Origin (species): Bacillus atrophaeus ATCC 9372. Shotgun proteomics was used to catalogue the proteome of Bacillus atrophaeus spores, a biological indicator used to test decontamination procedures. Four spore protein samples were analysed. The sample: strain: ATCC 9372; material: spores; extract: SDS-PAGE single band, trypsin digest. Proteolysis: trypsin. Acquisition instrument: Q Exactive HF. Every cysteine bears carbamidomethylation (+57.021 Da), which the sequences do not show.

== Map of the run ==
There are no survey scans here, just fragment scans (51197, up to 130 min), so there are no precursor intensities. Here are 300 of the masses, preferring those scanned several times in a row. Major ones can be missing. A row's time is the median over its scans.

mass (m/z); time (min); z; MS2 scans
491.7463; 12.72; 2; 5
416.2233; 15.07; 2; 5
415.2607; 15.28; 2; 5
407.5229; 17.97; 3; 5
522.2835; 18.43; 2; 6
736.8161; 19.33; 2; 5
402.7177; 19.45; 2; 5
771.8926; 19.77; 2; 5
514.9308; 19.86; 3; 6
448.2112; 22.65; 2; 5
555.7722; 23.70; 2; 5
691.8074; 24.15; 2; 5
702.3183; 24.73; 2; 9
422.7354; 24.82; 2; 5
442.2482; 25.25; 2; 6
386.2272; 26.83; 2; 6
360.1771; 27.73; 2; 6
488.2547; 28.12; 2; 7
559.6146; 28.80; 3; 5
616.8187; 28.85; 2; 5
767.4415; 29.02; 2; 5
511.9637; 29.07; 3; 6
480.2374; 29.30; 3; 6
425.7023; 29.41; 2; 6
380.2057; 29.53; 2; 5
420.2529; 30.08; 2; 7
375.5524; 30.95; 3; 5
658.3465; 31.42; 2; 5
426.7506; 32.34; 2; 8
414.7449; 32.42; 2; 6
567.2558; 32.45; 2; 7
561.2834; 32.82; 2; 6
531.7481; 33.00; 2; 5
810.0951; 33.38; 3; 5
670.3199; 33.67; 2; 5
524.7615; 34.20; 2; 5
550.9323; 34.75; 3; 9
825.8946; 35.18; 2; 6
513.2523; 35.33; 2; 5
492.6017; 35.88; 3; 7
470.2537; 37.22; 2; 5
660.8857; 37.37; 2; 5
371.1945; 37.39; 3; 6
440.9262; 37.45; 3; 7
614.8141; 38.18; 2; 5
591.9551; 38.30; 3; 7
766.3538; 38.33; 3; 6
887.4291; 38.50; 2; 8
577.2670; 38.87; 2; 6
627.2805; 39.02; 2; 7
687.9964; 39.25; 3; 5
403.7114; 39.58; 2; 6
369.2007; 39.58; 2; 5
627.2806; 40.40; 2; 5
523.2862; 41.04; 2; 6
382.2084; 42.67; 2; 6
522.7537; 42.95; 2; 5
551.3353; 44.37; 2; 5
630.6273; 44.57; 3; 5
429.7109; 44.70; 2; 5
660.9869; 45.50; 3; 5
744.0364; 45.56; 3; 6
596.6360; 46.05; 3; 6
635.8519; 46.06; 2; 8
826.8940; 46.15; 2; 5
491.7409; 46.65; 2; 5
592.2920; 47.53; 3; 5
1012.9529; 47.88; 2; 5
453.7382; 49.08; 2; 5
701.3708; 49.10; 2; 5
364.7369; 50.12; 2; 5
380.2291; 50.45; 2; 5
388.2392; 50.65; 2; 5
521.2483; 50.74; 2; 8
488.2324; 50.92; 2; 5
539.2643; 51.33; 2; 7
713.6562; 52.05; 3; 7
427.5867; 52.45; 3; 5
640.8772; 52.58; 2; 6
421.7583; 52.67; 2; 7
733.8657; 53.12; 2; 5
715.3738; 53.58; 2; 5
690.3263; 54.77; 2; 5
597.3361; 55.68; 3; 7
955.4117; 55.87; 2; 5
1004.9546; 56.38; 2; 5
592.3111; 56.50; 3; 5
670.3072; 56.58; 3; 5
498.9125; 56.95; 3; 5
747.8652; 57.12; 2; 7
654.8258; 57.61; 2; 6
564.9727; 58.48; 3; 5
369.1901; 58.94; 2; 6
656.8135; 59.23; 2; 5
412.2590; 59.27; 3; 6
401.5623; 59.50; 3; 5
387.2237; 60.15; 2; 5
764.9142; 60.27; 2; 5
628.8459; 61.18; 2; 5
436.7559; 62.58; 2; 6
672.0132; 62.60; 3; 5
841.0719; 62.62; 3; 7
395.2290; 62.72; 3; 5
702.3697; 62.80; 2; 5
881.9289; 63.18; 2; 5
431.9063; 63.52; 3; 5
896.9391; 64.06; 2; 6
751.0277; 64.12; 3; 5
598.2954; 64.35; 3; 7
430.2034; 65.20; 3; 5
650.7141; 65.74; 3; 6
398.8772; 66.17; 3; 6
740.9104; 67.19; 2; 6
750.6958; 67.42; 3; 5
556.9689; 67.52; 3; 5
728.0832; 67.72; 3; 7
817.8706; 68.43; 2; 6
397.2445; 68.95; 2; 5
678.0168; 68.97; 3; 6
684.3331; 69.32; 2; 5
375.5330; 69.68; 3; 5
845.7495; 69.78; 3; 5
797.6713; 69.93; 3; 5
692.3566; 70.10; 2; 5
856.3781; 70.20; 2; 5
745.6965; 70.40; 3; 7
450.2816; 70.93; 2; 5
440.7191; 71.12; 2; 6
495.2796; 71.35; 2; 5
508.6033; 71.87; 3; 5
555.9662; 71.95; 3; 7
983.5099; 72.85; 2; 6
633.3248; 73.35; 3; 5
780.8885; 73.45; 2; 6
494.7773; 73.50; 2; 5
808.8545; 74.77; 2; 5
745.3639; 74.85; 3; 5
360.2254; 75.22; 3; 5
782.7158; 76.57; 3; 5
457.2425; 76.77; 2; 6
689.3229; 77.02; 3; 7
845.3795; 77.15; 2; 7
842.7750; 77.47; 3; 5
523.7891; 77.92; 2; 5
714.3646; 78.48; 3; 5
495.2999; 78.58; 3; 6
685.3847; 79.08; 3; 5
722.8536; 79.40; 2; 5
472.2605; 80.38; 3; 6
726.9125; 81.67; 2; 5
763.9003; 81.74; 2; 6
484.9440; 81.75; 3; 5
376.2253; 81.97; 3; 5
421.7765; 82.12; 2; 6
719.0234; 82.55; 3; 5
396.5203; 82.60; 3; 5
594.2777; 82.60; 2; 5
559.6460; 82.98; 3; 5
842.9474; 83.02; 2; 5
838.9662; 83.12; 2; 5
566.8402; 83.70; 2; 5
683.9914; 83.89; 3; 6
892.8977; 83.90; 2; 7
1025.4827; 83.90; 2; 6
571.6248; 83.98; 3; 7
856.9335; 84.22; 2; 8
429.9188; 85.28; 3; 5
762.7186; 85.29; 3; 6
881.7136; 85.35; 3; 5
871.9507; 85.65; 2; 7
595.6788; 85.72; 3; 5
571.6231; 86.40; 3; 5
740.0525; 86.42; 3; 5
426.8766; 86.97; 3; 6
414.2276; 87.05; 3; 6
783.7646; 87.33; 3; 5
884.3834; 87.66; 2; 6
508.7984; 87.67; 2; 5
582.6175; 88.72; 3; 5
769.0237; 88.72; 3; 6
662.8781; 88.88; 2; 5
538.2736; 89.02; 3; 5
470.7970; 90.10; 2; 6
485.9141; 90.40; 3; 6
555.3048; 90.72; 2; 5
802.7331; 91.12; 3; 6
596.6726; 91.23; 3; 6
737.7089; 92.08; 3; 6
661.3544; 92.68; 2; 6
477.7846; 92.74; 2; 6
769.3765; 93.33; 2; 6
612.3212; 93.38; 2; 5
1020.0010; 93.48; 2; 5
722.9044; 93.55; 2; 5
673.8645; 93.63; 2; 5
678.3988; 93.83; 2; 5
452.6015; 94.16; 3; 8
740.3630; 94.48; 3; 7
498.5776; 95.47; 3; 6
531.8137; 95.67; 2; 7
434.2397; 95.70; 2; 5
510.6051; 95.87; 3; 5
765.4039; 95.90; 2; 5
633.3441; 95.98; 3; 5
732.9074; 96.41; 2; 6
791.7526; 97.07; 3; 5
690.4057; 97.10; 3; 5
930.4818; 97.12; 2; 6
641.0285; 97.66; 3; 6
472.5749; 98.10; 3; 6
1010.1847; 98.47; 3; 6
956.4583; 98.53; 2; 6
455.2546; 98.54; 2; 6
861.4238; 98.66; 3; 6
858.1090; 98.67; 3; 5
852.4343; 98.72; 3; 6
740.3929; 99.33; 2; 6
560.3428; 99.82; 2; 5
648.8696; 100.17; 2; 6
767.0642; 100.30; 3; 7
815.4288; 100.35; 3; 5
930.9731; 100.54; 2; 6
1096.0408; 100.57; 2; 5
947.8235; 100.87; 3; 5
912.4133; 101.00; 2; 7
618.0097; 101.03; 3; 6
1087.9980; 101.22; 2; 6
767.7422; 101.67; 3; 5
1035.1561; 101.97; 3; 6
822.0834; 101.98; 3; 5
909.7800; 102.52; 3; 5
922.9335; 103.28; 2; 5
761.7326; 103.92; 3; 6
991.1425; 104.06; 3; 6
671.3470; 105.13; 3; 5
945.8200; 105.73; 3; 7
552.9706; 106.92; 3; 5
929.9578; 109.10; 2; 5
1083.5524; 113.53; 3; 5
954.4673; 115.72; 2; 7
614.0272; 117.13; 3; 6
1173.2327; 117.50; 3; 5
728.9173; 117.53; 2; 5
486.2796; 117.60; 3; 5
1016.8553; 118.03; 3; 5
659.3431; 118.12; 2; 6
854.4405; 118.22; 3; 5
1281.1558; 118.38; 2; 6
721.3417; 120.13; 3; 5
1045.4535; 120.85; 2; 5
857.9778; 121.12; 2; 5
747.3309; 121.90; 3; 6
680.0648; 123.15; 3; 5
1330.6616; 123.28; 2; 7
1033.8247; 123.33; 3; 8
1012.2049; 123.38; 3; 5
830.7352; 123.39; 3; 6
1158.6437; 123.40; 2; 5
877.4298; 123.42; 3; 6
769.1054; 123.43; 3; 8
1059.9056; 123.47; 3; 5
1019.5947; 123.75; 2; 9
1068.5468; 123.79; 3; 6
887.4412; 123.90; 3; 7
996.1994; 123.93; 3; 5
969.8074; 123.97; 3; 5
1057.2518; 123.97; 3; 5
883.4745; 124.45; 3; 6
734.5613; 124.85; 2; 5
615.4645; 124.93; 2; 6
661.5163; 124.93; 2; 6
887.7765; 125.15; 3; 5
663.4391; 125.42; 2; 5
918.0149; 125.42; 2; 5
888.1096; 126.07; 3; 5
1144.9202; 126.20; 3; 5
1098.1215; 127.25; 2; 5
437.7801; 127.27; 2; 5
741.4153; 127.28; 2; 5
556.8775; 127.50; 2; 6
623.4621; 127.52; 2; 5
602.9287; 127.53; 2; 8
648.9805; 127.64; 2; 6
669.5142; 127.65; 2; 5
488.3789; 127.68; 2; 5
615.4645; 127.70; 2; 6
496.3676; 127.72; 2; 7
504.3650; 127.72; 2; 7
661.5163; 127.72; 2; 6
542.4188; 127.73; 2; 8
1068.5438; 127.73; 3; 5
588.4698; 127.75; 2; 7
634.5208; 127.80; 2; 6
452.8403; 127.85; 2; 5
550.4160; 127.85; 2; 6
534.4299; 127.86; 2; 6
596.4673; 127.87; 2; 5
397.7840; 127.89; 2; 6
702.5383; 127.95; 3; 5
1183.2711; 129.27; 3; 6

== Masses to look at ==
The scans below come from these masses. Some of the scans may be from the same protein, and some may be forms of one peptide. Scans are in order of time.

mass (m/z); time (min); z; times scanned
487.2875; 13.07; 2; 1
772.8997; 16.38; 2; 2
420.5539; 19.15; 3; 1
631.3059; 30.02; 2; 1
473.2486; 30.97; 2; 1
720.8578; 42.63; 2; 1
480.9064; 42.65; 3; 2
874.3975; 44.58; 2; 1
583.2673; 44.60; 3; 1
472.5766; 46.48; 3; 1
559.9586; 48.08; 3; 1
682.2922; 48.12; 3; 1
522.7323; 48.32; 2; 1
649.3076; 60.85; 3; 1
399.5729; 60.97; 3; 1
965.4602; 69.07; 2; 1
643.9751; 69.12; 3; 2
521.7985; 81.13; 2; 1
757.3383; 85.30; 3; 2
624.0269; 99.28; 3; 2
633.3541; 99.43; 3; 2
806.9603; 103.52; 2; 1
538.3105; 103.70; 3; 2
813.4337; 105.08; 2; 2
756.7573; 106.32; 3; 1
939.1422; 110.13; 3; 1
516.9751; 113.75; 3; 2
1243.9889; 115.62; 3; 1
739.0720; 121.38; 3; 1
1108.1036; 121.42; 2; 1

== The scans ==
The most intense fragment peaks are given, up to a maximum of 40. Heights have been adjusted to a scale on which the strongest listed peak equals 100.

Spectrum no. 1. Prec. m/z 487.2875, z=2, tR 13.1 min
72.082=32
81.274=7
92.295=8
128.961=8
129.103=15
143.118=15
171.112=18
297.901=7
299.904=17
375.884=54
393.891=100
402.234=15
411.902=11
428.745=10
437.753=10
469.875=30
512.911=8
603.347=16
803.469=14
Labelled peaks: 603.35 = y5 | 803.47 = y7 | 402.23 = y7^2 | 437.75 = y8^2 | 171.11 = b2 | 129.10 = y1-H2O | 428.75 = y8-H2O^2 | 143.12 = a2 | 72.08 = immonium V
Peptide call: VASIKEQAK
Confidence in the match: 90%

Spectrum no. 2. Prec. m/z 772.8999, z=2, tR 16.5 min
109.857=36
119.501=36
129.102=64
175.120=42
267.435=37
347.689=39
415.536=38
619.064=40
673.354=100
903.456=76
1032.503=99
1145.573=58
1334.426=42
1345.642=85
Labelled peaks: 175.12 = y1 | 673.35 = y6 | 903.46 = y8 | 1032.50 = y9 | 1145.57 = y10 | 1345.64 = y12
Peptide call: AKAEIEETPSGKER
Confidence in the match: 90%

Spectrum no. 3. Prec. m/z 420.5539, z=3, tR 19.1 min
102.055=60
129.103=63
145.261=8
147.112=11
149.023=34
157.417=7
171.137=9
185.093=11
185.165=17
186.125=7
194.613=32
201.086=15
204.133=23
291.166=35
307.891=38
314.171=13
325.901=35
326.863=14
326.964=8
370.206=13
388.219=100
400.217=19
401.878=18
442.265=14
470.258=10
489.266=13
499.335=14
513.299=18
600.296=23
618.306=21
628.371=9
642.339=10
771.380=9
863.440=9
Labelled peaks: 147.11 = y1 | 204.13 = y2 | 291.17 = y3 | 388.22 = y4 | 194.61 = y4^2 | 489.27 = y5 | 618.31 = y6 | 400.22 = b4 | 513.30 = b5 | 642.34 = b6 | 771.38 = b7 | 129.10 = y1-H2O | 370.21 = y4-H2O | 600.30 = y6-H2O | 185.09 = int PS | 201.09 = int AE | 314.17 = int AEI | 442.27 = int KAEI | 102.06 = immonium E
Peptide call: AKAEIEETPSGK
Confidence in the match: 99%

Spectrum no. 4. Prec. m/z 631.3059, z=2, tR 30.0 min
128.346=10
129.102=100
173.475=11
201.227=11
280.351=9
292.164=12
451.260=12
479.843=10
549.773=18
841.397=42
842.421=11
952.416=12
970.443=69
Labelled peaks: 451.26 = y3 | 841.40 = y7 | 970.44 = y8 | 549.77 = y9^2 | 292.16 = b2
Peptide call: YKETSSDYIR
Confidence in the match: 90%

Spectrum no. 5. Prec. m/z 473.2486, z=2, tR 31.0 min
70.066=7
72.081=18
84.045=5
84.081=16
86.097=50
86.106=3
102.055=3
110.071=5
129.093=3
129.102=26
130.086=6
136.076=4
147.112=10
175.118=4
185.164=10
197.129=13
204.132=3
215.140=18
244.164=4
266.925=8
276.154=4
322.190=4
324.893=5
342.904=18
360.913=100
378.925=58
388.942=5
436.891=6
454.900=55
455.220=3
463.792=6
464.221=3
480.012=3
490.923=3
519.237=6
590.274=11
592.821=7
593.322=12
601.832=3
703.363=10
Labelled peaks: 147.11 = y1 | 276.15 = y2 | 519.24 = y4 | 590.27 = y5 | 703.36 = y6 | 129.10 = y1-H2O | 130.09 = y1-NH3 | 102.06 = a1 | 215.14 = a2 | 84.05 = immonium E-H2O | 84.08 = immonium K-NH3 | 86.10 = immonium L/I
Peptide call: EILANEEK
Confidence in the match: 99%

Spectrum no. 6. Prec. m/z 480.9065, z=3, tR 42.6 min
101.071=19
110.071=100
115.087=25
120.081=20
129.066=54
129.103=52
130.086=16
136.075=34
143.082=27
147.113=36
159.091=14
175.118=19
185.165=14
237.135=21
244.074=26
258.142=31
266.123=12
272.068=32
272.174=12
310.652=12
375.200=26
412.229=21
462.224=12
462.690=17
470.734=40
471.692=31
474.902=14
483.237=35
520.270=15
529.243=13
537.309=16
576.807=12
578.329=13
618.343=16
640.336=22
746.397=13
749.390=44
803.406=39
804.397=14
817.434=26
Labelled peaks: 147.11 = y1 | 412.23 = y3 | 640.34 = y5 | 803.41 = y6 | 470.73 = y7^2 | 520.27 = y8^2 | 576.81 = y9^2 | 129.10 = y1-H2O | 130.09 = y1-NH3 | 258.14 = y2-NH3 | 462.22 = y7-NH3^2 | 272.07 = b2-NH3 | 483.24 = b4-H2O | 310.65 = b5-H2O^2 | 101.07 = a1 | 474.90 = precursor-H2O^3 | 237.14 = int VH | 266.12 = int HQ | 529.24 = int HYLD | 110.07 = immonium H | 136.08 = immonium Y
Peptide call: QCLVHYLDHQK
Confidence in the match: 99%

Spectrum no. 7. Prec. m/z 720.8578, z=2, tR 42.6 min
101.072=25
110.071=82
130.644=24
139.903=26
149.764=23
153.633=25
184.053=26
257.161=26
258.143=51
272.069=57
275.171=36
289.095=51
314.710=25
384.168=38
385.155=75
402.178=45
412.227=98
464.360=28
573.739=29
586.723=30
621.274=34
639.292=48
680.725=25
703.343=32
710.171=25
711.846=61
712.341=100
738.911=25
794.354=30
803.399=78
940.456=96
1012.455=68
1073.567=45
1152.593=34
Labelled peaks: 275.17 = y2 | 412.23 = y3 | 803.40 = y6 | 940.46 = y7 | 289.10 = b2 | 402.18 = b3 | 257.16 = y2-H2O | 258.14 = y2-NH3 | 272.07 = b2-NH3 | 384.17 = b3-H2O | 385.16 = b3-NH3 | 621.27 = b5-NH3 | 1012.46 = b8-NH3 | 639.29 = b10-NH3^2 | 101.07 = a1 | 711.85 = precursor-H2O^2 | 712.34 = precursor-NH3^2 | 110.07 = immonium H
Peptide call: QCLVHYLDHQK
Confidence in the match: 99%

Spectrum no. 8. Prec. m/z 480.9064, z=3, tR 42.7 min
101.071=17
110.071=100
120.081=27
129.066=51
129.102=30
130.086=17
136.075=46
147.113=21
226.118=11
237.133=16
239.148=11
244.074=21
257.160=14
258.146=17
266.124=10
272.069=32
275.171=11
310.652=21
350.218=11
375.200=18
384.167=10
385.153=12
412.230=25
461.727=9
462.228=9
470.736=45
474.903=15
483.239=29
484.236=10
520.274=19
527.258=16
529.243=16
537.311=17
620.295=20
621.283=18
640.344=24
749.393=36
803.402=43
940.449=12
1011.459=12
The same precursor as scan 6 and at about the same time. Shared peaks include that scan's y1, y3, y5, y6, y7^2 and y8^2.
Labelled peaks: 147.11 = y1 | 275.17 = y2 | 412.23 = y3 | 527.26 = y4 | 640.34 = y5 | 803.40 = y6 | 940.45 = y7 | 470.74 = y7^2 | 520.27 = y8^2 | 129.10 = y1-H2O | 130.09 = y1-NH3 | 257.16 = y2-H2O | 258.15 = y2-NH3 | 461.73 = y7-H2O^2 | 462.23 = y7-NH3^2 | 272.07 = b2-NH3 | 384.17 = b3-H2O | 385.15 = b3-NH3 | 483.24 = b4-H2O | 620.30 = b5-H2O | 621.28 = b5-NH3 | 310.65 = b5-H2O^2 | 1011.46 = b8-H2O | 101.07 = a1 | 474.90 = precursor-H2O^3 | 237.13 = int VH | 266.12 = int HQ | 350.22 = int LVH | 529.24 = int HYLD | 110.07 = immonium H | 136.08 = immonium Y
Peptide call: QCLVHYLDHQK
Confidence in the match: 99%

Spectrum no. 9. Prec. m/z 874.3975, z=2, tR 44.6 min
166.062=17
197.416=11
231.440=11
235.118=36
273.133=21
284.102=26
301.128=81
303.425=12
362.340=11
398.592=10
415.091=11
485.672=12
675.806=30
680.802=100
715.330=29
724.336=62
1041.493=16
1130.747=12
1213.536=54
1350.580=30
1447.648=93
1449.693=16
Labelled peaks: 1041.49 = y9 | 1213.54 = y11 | 1350.58 = y12 | 675.81 = y12^2 | 1447.65 = y13 | 724.34 = y13^2 | 301.13 = b2 | 715.33 = y13-H2O^2 | 273.13 = a2 | 235.12 = int HP
Peptide call: YHPHGDSAVYESMVR
Confidence in the match: 90%

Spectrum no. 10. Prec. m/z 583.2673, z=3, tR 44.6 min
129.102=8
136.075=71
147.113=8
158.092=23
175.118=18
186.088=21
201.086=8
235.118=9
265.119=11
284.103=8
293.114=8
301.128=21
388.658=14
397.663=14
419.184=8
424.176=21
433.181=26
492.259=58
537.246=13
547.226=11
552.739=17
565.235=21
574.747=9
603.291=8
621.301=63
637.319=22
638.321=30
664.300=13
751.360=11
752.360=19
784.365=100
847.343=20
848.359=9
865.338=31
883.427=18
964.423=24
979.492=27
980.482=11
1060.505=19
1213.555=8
Labelled peaks: 175.12 = y1 | 492.26 = y4 | 621.30 = y5 | 784.37 = y6 | 883.43 = y7 | 1213.56 = y11 | 301.13 = b2 | 397.66 = b7^2 | 433.18 = b8^2 | 964.42 = b9 | 158.09 = y1-NH3 | 603.29 = y5-H2O | 388.66 = b7-H2O^2 | 847.34 = b8-H2O | 424.18 = b8-H2O^2 | 235.12 = int HP | 265.12 = int YE-CO | 293.11 = int YE | 565.24 = int PHGDSA | 136.08 = immonium Y
Peptide call: YHPHGDSAVYESMVR
Confidence in the match: 99%

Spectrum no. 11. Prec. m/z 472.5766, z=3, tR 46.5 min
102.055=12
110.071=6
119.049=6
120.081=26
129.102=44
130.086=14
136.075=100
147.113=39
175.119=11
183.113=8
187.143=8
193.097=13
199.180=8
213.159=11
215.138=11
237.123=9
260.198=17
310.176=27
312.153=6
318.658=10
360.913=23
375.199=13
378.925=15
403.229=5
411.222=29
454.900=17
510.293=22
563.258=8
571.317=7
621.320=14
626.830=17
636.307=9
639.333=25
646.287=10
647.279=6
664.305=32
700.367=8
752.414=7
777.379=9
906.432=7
Labelled peaks: 147.11 = y1 | 310.18 = y2 | 411.22 = y3 | 510.29 = y4 | 639.33 = y5 | 752.41 = y6 | 626.83 = y10^2 | 563.26 = b4 | 664.31 = b5 | 906.43 = b7 | 129.10 = y1-H2O | 130.09 = y1-NH3 | 621.32 = y5-H2O | 646.29 = b5-H2O | 647.28 = b5-NH3 | 636.31 = a5 | 187.14 = int TL-CO | 215.14 = int TL | 102.06 = immonium E | 136.08 = immonium Y
Peptide call: YNRETLEVTYK
Confidence in the match: 99%

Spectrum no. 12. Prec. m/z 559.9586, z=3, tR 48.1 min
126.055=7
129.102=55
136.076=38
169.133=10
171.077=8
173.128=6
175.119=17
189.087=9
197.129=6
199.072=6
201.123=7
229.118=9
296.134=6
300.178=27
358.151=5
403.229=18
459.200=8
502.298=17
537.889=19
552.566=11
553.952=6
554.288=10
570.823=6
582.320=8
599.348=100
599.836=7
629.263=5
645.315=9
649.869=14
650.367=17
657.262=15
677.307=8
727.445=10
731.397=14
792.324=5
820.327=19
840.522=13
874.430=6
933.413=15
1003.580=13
Labelled peaks: 175.12 = y1 | 403.23 = y3 | 502.30 = y4 | 599.35 = y5 | 300.18 = y5^2 | 727.45 = y6 | 840.52 = y7 | 1003.58 = y8 | 570.82 = y9^2 | 649.87 = y11^2 | 731.40 = y12^2 | 582.32 = y5-NH3 | 199.07 = b2-H2O | 657.26 = b6-H2O | 820.33 = b7-H2O | 933.41 = b8-H2O | 189.09 = a2 | 553.95 = precursor-H2O^3 | 554.29 = precursor-NH3^3 | 169.13 = int PV-CO | 197.13 = int PV | 201.12 = int VE-CO | 229.12 = int VE | 296.13 = int TGH | 358.15 = int GHY | 459.20 = int YTGH | 136.08 = immonium Y | 650.37 = y11^2 isotope
Peptide call: ESYTGHYLKPVVER
Confidence in the match: 99%

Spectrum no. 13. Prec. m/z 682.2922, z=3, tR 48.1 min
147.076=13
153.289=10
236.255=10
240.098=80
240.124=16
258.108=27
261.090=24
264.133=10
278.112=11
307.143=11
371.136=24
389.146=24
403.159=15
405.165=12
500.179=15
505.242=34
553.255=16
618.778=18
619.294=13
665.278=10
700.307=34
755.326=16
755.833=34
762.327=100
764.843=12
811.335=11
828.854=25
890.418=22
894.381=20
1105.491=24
Labelled peaks: 307.14 = y2 | 505.24 = y4 | 665.28 = y5 | 762.33 = y6 | 890.42 = y7 | 1105.49 = y9 | 553.26 = y9^2 | 618.78 = y10^2 | 700.31 = y11^2 | 828.85 = y13^2 | 894.38 = y14^2 | 258.11 = b2 | 389.15 = b3 | 755.33 = y12-H2O^2 | 755.83 = y12-NH3^2 | 240.10 = b2-H2O | 371.14 = b3-H2O | 500.18 = b4-H2O | 261.09 = int ME
Peptide call: EQMEQYMSQKPCPTCK
Confidence in the match: 99%

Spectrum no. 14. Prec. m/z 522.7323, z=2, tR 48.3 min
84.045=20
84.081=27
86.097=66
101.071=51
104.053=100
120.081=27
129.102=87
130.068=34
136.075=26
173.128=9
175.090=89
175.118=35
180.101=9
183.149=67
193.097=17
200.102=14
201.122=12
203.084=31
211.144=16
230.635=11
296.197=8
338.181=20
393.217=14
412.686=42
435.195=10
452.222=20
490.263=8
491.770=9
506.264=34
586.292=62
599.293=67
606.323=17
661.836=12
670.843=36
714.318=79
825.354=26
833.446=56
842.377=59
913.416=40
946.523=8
Labelled peaks: 175.12 = y1 | 338.18 = y2 | 452.22 = y3 | 599.29 = y4 | 714.32 = y5 | 842.38 = y6 | 913.42 = y7 | 203.08 = b2 | 435.20 = y3-NH3 | 825.35 = y6-NH3 | 412.69 = y6-H2O^2 | 175.09 = a2 | 200.10 = int AQ | 84.05 = immonium Q-NH3 | 101.07 = immonium Q | 104.05 = immonium M | 120.08 = immonium F | 136.08 = immonium Y
Peptide call: MAQDFNYR
Confidence in the match: 99%

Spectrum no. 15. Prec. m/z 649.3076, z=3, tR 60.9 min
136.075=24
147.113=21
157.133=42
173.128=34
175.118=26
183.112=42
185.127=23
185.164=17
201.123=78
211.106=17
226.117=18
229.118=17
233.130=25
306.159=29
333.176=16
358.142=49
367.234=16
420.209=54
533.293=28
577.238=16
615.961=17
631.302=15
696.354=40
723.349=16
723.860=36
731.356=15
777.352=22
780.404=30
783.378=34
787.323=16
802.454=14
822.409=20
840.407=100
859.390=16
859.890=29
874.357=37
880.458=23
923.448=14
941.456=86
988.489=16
Labelled peaks: 147.11 = y1 | 333.18 = y3 | 420.21 = y4 | 533.29 = y5 | 696.35 = y6 | 840.41 = y8 | 941.46 = y9 | 229.12 = b2 | 923.45 = y9-H2O | 211.11 = b2-H2O | 358.14 = b3-H2O | 787.32 = b7-H2O | 874.36 = b8-H2O | 201.12 = a2 | 136.08 = immonium Y
Peptide call: EVM[Oxidation]ADKDSLTGSYLSGEK
Confidence in the match: 99%

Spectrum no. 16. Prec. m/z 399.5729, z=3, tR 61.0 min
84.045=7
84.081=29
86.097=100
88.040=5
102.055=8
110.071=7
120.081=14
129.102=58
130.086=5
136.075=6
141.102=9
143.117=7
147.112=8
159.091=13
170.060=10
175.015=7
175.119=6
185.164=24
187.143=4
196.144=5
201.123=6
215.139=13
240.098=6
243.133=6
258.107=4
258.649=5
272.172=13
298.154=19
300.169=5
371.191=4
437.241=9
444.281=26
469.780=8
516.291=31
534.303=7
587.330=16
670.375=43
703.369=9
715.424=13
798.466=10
Labelled peaks: 147.11 = y1 | 444.28 = y4 | 670.38 = y6 | 798.47 = y7 | 129.10 = y1-H2O | 130.09 = y1-NH3 | 185.16 = a2 | 84.05 = immonium E-H2O | 84.08 = immonium K-NH3 | 86.10 = immonium L/I | 102.06 = immonium E | 159.09 = immonium W
Peptide call: VLWKPEPSLK
Confidence in the match: 90%
Likely co-fragmented peptide: LEQIKAPFPR (3+, m/z 400.24): 175.12 = y1 | 243.13 = b2 | 272.17 = y2 | 371.19 = b3 | 516.29 = y4 | 587.33 = y5 | 715.42 = y6

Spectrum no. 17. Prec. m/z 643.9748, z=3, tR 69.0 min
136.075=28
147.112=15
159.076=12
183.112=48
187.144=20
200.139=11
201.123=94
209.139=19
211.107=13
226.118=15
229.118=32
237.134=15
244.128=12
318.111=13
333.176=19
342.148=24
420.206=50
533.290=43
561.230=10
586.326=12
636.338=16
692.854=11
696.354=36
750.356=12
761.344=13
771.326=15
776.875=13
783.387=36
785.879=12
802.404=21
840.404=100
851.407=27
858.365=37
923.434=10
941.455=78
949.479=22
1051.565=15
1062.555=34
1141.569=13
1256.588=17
Relative to scan 15, this peptide measures about 16.00 Da lighter. Recurring here: scan 15's b2, y1, y3, y4, y5, y6, y8 and y9.
Labelled peaks: 147.11 = y1 | 333.18 = y3 | 420.21 = y4 | 533.29 = y5 | 696.35 = y6 | 783.39 = y7 | 840.40 = y8 | 941.46 = y9 | 1141.57 = y11 | 1256.59 = y12 | 692.85 = y13^2 | 750.36 = y14^2 | 785.88 = y15^2 | 851.41 = y16^2 | 229.12 = b2 | 923.43 = y9-H2O | 776.88 = y15-H2O^2 | 211.11 = b2-H2O | 342.15 = b3-H2O | 771.33 = b7-H2O | 858.37 = b8-H2O | 201.12 = a2 | 159.08 = int TG | 244.13 = int DK | 318.11 = int MAD | 136.08 = immonium Y
Peptide call: EVMADKDSLTGSYLSGEK
Confidence in the match: 99%

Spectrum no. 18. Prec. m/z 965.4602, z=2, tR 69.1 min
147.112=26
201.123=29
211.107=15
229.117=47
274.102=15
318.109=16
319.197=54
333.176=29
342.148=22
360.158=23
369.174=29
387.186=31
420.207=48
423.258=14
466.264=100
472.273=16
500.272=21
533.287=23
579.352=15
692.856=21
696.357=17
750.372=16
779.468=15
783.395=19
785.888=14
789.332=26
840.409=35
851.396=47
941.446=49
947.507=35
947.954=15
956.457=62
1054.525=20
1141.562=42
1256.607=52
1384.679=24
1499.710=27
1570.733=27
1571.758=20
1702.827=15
The same neutral mass as scan 17, in a different charge state and at about the same time. The peaks in common include that scan's y8, y9, y11, y12, y13^2, y14^2, y15^2 and y16^2.
Labelled peaks: 147.11 = y1 | 333.18 = y3 | 420.21 = y4 | 533.29 = y5 | 696.36 = y6 | 783.40 = y7 | 840.41 = y8 | 941.45 = y9 | 1054.53 = y10 | 1141.56 = y11 | 1256.61 = y12 | 1384.68 = y13 | 692.86 = y13^2 | 1499.71 = y14 | 750.37 = y14^2 | 1570.73 = y15 | 785.89 = y15^2 | 851.40 = y16^2 | 229.12 = b2 | 360.16 = b3 | 789.33 = b7 | 211.11 = b2-H2O | 342.15 = b3-H2O | 201.12 = a2 | 956.46 = precursor-H2O^2 | 274.10 = int SGE | 318.11 = int MAD | 387.19 = int LSGE
Peptide call: EVMADKDSLTGSYLSGEK
Confidence in the match: 99%

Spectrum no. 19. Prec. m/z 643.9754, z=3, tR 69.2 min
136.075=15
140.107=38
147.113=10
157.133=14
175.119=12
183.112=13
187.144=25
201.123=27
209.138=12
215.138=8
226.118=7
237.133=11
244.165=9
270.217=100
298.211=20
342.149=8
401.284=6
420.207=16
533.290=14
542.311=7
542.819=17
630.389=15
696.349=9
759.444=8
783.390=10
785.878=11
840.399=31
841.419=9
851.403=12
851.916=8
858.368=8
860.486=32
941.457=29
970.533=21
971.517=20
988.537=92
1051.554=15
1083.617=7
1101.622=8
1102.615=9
The same neutral mass as scan 18, in a different charge state and at about the same time. The peaks in common include scan 18's y4, y5, y6, y7, y8, y9, y15^2 and y16^2.
Labelled peaks: 147.11 = y1 | 420.21 = y4 | 533.29 = y5 | 696.35 = y6 | 783.39 = y7 | 840.40 = y8 | 941.46 = y9 | 785.88 = y15^2 | 851.40 = y16^2 | 342.15 = b3-H2O | 858.37 = b8-H2O | 201.12 = a2 | 136.08 = immonium Y
Peptide call: EVMADKDSLTGSYLSGEK
Confidence in the match: 99%

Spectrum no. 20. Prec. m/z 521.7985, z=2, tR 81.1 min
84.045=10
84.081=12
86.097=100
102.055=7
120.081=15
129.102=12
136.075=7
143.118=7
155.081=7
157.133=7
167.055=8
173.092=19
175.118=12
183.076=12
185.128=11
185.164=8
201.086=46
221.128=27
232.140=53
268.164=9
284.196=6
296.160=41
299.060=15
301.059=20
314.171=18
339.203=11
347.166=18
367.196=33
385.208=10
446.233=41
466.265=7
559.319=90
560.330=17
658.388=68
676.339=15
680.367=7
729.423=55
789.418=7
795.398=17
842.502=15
Labelled peaks: 175.12 = y1 | 232.14 = y2 | 347.17 = y3 | 446.23 = y4 | 559.32 = y5 | 658.39 = y6 | 729.42 = y7 | 842.50 = y8 | 201.09 = b2 | 314.17 = b3 | 385.21 = b4 | 183.08 = b2-H2O | 296.16 = b3-H2O | 367.20 = b4-H2O | 466.27 = b5-H2O | 102.06 = a1 | 173.09 = a2 | 157.13 = int AL-CO | 185.13 = int AL | 284.20 = int LAV | 84.05 = immonium E-H2O | 86.10 = immonium L/I
Peptide call: EALAVLVDGR
Confidence in the match: 99%

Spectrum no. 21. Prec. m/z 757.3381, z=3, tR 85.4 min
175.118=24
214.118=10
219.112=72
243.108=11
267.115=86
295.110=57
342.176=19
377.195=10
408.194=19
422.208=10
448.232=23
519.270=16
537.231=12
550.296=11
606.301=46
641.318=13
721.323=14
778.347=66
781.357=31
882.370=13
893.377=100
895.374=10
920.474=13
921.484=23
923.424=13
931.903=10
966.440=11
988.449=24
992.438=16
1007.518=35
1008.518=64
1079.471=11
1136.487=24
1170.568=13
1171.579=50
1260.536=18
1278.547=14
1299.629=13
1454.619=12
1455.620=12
Labelled peaks: 175.12 = y1 | 377.20 = y3 | 448.23 = y4 | 519.27 = y5 | 606.30 = y6 | 721.32 = y7 | 778.35 = y8 | 893.38 = y9 | 992.44 = y10 | 1079.47 = y11 | 1136.49 = y12 | 1454.62 = y15 | 882.37 = y18^2 | 931.90 = y19^2 | 988.45 = y20^2 | 295.11 = b2 | 408.19 = b3 | 1278.55 = b12 | 1260.54 = b12-H2O | 267.12 = a2 | 1455.62 = y15 isotope
Peptide call: YMLVDGHGNFGSVDGDSAAAMR
Confidence in the match: 99%
Likely co-fragmented peptide: VNQYSGELAFVER (2+, m/z 756.38): 214.12 = b2 | 342.18 = b3 | 550.30 = y4 | 920.47 = y8 | 1007.52 = y9 | 1170.57 = y10

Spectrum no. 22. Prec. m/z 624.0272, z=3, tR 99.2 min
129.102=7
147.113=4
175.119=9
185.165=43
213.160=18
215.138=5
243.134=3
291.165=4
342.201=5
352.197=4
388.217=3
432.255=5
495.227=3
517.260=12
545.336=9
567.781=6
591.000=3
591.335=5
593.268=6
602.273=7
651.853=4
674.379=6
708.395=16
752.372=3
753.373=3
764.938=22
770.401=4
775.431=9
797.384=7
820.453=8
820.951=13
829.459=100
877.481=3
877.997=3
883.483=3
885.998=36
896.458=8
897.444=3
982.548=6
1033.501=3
Labelled peaks: 175.12 = y1 | 432.26 = y3 | 545.34 = y4 | 674.38 = y5 | 775.43 = y6 | 388.22 = y6^2 | 651.85 = y10^2 | 708.40 = y11^2 | 764.94 = y12^2 | 829.46 = y13^2 | 886.00 = y14^2 | 591.00 = y14^3 | 213.16 = b2 | 342.20 = b3 | 982.55 = b8 | 820.45 = y13-H2O^2 | 820.95 = y13-NH3^2 | 877.48 = y14-NH3^2 | 185.17 = a2 | 215.14 = int LT | 243.13 = int LE | 591.34 = y14^3 isotope
Peptide call: VLEIIREELTEIKER
Confidence in the match: 99%

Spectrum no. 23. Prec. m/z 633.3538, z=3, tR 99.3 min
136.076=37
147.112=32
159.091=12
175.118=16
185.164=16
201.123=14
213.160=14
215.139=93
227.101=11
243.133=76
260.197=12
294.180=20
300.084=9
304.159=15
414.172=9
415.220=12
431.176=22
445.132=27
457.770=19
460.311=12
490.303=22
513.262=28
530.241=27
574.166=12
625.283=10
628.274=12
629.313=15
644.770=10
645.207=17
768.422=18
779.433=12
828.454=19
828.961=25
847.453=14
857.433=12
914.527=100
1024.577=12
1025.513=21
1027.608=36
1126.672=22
Labelled peaks: 147.11 = y1 | 260.20 = y2 | 460.31 = y4 | 914.53 = y8 | 457.77 = y8^2 | 1027.61 = y9 | 1126.67 = y10 | 828.45 = y15^2 | 243.13 = b2 | 215.14 = a2 | 185.16 = int LV-CO | 201.12 = int LS | 213.16 = int LV | 415.22 = int SDLV | 431.18 = int EVDS | 828.96 = y15^2 isotope
Peptide call: LEVDSDLVIPNKDLSLK
Confidence in the match: 90%

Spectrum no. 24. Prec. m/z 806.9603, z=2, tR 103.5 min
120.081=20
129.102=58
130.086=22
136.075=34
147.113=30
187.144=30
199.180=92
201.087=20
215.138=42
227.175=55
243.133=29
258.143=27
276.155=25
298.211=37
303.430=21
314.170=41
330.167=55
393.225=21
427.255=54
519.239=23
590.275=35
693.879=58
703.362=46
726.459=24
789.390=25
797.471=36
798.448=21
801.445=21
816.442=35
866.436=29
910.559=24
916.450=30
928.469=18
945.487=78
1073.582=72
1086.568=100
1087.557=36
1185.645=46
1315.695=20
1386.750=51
Compared with scan 5, the neutral mass is about 667.42 Da heavier. Shared peaks include that scan's y1, y2, y4, y5 and y6.
Labelled peaks: 147.11 = y1 | 276.16 = y2 | 519.24 = y4 | 590.28 = y5 | 703.36 = y6 | 816.44 = y7 | 945.49 = y8 | 1073.58 = y9 | 1315.70 = y11 | 1386.75 = y12 | 693.88 = y12^2 | 227.18 = b2 | 298.21 = b3 | 427.26 = b4 | 797.47 = b7 | 910.56 = b8 | 129.10 = y1-H2O | 130.09 = y1-NH3 | 258.14 = y2-H2O | 928.47 = y8-NH3 | 199.18 = a2 | 798.45 = precursor-NH3^2 | 201.09 = int AE | 215.14 = int EL-CO | 243.13 = int EL | 314.17 = int IAE
Peptide call: LIAELKEILANEEK
Confidence in the match: 99%

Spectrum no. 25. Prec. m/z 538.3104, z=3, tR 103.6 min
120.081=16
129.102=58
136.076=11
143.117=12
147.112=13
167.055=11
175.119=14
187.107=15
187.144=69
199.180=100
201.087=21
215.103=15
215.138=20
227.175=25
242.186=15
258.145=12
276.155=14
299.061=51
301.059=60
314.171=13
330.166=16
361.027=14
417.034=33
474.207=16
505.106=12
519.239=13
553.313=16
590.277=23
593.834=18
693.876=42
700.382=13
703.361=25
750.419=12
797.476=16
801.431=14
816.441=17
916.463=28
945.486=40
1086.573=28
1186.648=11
The same neutral mass as scan 24, at another charge and at about the same time. Shared peaks include scan 24's y1, y2, y4, y5, y6, y7, y8 and y12^2.
Labelled peaks: 147.11 = y1 | 276.16 = y2 | 519.24 = y4 | 590.28 = y5 | 703.36 = y6 | 816.44 = y7 | 945.49 = y8 | 593.83 = y10^2 | 693.88 = y12^2 | 750.42 = y13^2 | 227.18 = b2 | 797.48 = b7 | 129.10 = y1-H2O | 258.15 = y2-H2O | 199.18 = a2 | 314.17 = int IAE
Peptide call: LIAELKEILANEEK
Confidence in the match: 99%
Likely co-fragmented peptide: TLDVVGLDTFAHVAR (3+, m/z 538.63): 175.12 = y1 | 215.14 = b2 | 330.17 = b3 | 801.43 = y7 | 916.46 = y8 | 1086.57 = y10

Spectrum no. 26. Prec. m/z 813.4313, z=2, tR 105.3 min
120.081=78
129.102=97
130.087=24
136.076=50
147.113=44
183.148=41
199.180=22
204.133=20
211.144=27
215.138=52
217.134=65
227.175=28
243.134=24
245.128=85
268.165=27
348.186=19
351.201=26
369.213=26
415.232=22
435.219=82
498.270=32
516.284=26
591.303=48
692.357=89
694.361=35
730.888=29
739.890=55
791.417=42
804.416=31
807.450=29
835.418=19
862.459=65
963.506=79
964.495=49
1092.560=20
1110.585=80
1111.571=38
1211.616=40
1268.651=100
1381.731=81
Labelled peaks: 147.11 = y1 | 204.13 = y2 | 348.19 = y4 | 435.22 = y5 | 591.30 = y7 | 692.36 = y8 | 791.42 = y9 | 862.46 = y10 | 963.51 = y11 | 1110.59 = y12 | 1211.62 = y13 | 1268.65 = y14 | 1381.73 = y15 | 739.89 = y16^2 | 245.13 = b2 | 415.23 = b4 | 516.28 = b5 | 1092.56 = b11 | 129.10 = y1-H2O | 130.09 = y1-NH3 | 730.89 = y16-H2O^2 | 498.27 = b5-H2O | 217.13 = a2 | 804.42 = precursor-H2O^2 | 183.15 = int PL-CO | 211.14 = int PL | 268.17 = int PLG | 369.21 = int PLGT | 120.08 = immonium F
Peptide call: FPLGTFTAVTGVSGSGK
Confidence in the match: 99%

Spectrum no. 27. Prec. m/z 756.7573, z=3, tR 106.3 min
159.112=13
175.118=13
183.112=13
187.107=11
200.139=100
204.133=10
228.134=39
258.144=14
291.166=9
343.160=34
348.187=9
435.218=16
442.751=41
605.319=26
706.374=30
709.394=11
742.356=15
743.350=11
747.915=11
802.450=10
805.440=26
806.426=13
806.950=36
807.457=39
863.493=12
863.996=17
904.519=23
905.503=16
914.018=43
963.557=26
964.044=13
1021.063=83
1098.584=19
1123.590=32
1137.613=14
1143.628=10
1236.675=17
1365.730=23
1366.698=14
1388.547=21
Labelled peaks: 204.13 = y2 | 291.17 = y3 | 348.19 = y4 | 435.22 = y5 | 605.32 = y7 | 706.37 = y8 | 805.44 = y9 | 904.52 = y10 | 806.95 = y16^2 | 863.49 = y17^2 | 914.02 = y18^2 | 963.56 = y19^2 | 1021.06 = y20^2 | 228.13 = b2 | 343.16 = b3 | 187.11 = y2-NH3 | 905.50 = y18-NH3^2 | 200.14 = a2 | 258.14 = int VTG | 709.39 = int PRDQLV | 807.46 = y16^2 isotope | 864.00 = y17^2 isotope
Peptide call: NIDVTIPRDQLVVVTGLSGSGK
Confidence in the match: 98%

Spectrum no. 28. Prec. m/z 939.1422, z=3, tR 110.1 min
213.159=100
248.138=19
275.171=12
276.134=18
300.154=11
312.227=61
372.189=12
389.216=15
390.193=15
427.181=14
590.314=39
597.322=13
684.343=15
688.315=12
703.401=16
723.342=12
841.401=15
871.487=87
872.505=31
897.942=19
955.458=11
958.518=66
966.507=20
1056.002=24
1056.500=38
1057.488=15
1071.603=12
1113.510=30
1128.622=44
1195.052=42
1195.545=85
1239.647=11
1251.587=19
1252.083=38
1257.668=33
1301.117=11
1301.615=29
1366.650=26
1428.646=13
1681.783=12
Labelled peaks: 275.17 = y2 | 590.31 = y5 | 703.40 = y6 | 871.49 = y8 | 958.52 = y9 | 1071.60 = y10 | 1128.62 = y11 | 1257.67 = y12 | 276.13 = b2 | 389.22 = b3 | 723.34 = b13^2 | 1239.65 = y12-H2O | 372.19 = b3-NH3 | 688.32 = b6-NH3 | 1428.65 = b13-NH3 | 248.14 = a2 | 300.15 = int DAI | 427.18 = int PDVD | 597.32 = int PAISID
Peptide call: QFLGQMDKPDVDAIEGLSPAISIDQK
Confidence in the match: 90%

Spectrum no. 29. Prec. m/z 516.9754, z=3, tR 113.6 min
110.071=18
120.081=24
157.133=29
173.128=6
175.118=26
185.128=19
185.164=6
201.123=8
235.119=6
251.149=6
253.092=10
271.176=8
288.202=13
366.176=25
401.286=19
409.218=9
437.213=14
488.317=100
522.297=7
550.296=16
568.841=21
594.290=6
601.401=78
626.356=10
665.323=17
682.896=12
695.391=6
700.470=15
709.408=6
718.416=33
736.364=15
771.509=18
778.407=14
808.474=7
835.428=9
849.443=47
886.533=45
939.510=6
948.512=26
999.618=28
Labelled peaks: 175.12 = y1 | 288.20 = y2 | 401.29 = y3 | 488.32 = y4 | 601.40 = y5 | 700.47 = y6 | 771.51 = y7 | 886.53 = y8 | 999.62 = y9 | 568.84 = y10^2 | 626.36 = y11^2 | 682.90 = y12^2 | 718.42 = y13^2 | 185.13 = b2 | 550.30 = b5 | 778.41 = b7 | 849.44 = b8 | 948.51 = b9 | 271.18 = y2-NH3 | 709.41 = y13-H2O^2 | 522.30 = b10-H2O^2 | 157.13 = a2 | 173.13 = int IS-CO | 201.12 = int IS | 251.15 = int HL | 253.09 = int DH | 366.18 = int LDH | 437.21 = int ALDH | 110.07 = immonium H
Peptide call: IALDHLDAVISLIR
Confidence in the match: 99%

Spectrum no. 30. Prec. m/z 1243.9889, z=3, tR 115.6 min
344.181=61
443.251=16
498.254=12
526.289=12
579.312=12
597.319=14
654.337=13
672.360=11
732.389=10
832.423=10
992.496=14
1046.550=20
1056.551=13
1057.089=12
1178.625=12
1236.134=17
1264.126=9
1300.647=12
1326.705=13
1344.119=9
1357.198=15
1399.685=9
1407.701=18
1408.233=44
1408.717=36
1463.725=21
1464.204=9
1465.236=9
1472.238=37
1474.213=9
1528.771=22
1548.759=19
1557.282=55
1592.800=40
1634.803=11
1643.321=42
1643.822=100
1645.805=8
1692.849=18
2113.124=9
Labelled peaks: 832.42 = y7 | 1046.55 = y9 | 1178.63 = y20^2 | 1236.13 = y21^2 | 1300.65 = y22^2 | 1357.20 = y23^2 | 1407.70 = y24^2 | 1472.24 = y25^2 | 1528.77 = y26^2 | 1557.28 = y27^2 | 1592.80 = y28^2 | 1643.32 = y29^2 | 1692.85 = y30^2 | 344.18 = b3 | 443.25 = b4 | 672.36 = b7 | 1463.73 = y25-NH3^2 | 1548.76 = y27-NH3^2 | 1634.80 = y29-NH3^2 | 526.29 = b5-H2O | 597.32 = b6-H2O | 654.34 = b7-H2O | 1643.82 = y29^2 isotope
Peptide call: TEIVTAGLETIEDEDLIERENIVVTLTHNGYIK at M+2
Confidence in the match: 90%

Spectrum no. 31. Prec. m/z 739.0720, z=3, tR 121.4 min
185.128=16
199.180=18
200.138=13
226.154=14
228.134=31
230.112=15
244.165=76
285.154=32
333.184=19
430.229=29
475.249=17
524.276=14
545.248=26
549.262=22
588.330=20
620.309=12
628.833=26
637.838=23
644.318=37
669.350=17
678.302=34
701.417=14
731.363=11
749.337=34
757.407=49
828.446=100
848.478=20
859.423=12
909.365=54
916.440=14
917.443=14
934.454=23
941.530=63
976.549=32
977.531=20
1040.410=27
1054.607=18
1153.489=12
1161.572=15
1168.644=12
Labelled peaks: 244.17 = y2 | 430.23 = y4 | 545.25 = y5 | 644.32 = y6 | 757.41 = y7 | 828.45 = y8 | 941.53 = y9 | 1054.61 = y10 | 1168.64 = y11 | 230.11 = b2 | 934.45 = b9 | 1161.57 = b11 | 226.15 = y2-H2O | 524.28 = b5-H2O | 859.42 = b8-H2O | 916.44 = b9-H2O | 917.44 = b9-NH3 | 185.13 = int AL | 200.14 = int IN-CO | 228.13 = int IN | 285.15 = int GIN
Peptide call: QTALQTSFGINLLALVDGEPK
Confidence in the match: 99%

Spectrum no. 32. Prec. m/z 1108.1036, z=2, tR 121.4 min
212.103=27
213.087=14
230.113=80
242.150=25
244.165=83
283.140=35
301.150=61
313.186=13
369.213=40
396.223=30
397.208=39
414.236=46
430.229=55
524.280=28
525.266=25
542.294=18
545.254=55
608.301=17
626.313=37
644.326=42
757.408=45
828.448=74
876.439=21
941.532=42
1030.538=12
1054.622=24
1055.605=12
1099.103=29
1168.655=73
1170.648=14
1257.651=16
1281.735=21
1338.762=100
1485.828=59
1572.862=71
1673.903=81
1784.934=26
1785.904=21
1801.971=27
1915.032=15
Same neutral mass as scan 31, at another charge and at about the same time. Recurring here: that scan's y4, y5, y6, y7, y8, y9, y10 and y11.
Labelled peaks: 244.17 = y2 | 430.23 = y4 | 545.25 = y5 | 644.33 = y6 | 757.41 = y7 | 828.45 = y8 | 941.53 = y9 | 1054.62 = y10 | 1168.66 = y11 | 1281.74 = y12 | 1338.76 = y13 | 1485.83 = y14 | 1572.86 = y15 | 1673.90 = y16 | 1801.97 = y17 | 1915.03 = y18 | 230.11 = b2 | 301.15 = b3 | 414.24 = b4 | 542.29 = b5 | 1784.93 = y17-NH3 | 212.10 = b2-H2O | 213.09 = b2-NH3 | 283.14 = b3-H2O | 396.22 = b4-H2O | 397.21 = b4-NH3 | 524.28 = b5-H2O | 525.27 = b5-NH3 | 626.31 = b6-NH3 | 1257.65 = b12-NH3 | 1099.10 = precursor-H2O^2 | 242.15 = int LQ | 313.19 = int ALQ
Peptide call: QTALQTSFGINLLALVDGEPK
Confidence in the match: 99%

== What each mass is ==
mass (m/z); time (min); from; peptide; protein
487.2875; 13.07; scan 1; VASIKEQAK; araA
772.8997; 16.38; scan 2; AKAEIEETPSGKER; gyrA
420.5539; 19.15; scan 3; AKAEIEETPSGK; gyrA
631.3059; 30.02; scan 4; YKETSSDYIR; uvrA
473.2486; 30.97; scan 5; EILANEEK; gyrA
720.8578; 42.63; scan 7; QCLVHYLDHQK; gyrA
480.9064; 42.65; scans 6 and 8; QCLVHYLDHQK; gyrA
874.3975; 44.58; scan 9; YHPHGDSAVYESMVR; gyrA
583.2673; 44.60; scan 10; YHPHGDSAVYESMVR; gyrA
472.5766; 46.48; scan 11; YNRETLEVTYK; uvrA
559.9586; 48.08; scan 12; ESYTGHYLKPVVER; uvrA
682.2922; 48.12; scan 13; EQMEQYMSQKPCPTCK; uvrA
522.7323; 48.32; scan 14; MAQDFNYR; gyrA
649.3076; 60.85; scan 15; EVM[Oxidation]ADKDSLTGSYLSGEK; uvrA
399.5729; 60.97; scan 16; VLWKPEPSLK; araA
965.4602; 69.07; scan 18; EVMADKDSLTGSYLSGEK; uvrA
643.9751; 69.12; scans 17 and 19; EVMADKDSLTGSYLSGEK; uvrA
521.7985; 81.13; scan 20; EALAVLVDGR; uvrA
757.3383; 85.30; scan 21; YMLVDGHGNFGSVDGDSAAAMR; gyrA
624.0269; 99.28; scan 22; VLEIIREELTEIKER; gyrA
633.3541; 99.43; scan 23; LEVDSDLVIPNKDLSLK; uvrA
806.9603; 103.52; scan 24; LIAELKEILANEEK; gyrA
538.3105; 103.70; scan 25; LIAELKEILANEEK; gyrA
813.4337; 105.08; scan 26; FPLGTFTAVTGVSGSGK; uvrA
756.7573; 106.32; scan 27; NIDVTIPRDQLVVVTGLSGSGK; uvrA
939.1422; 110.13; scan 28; QFLGQMDKPDVDAIEGLSPAISIDQK; uvrA
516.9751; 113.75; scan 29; IALDHLDAVISLIR; gyrA
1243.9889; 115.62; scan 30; TEIVTAGLETIEDEDLIERENIVVTLTHNGYIK at M+2; gyrA
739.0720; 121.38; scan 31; QTALQTSFGINLLALVDGEPK; gyrA
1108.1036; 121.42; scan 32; QTALQTSFGINLLALVDGEPK; gyrA

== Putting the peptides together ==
- Scans 1 and 16: 2 peptides of L-arabinose isomerase (araA, A0ABM5LZL4). These scans cover residues 249-257 and 423-432 of its 496 residues.
- Scans 2, 3, 5, 6, 7, 8, 9, 10, 14, 21, 22, 24, 25, 29, 30, 31 and 32: 12 peptides of DNA gyrase subunit A (gyrA, A0ABM5M3A3). These scans cover residues 78-122, 245-258, 323-343, 349-359, 385-398, 450-478 and 485-517 of its 821 residues.
- Scans 4, 11, 12, 13, 15, 17, 18, 19, 20, 23, 26, 27 and 28: 10 peptides of UvrABC system protein A (uvrA, A0ABM5M1K5). These scans cover residues 18-39, 65-90, 286-302, 385-410, 417-426, 579-596, 629-645, 769-779 and 927-940 of its 957 residues.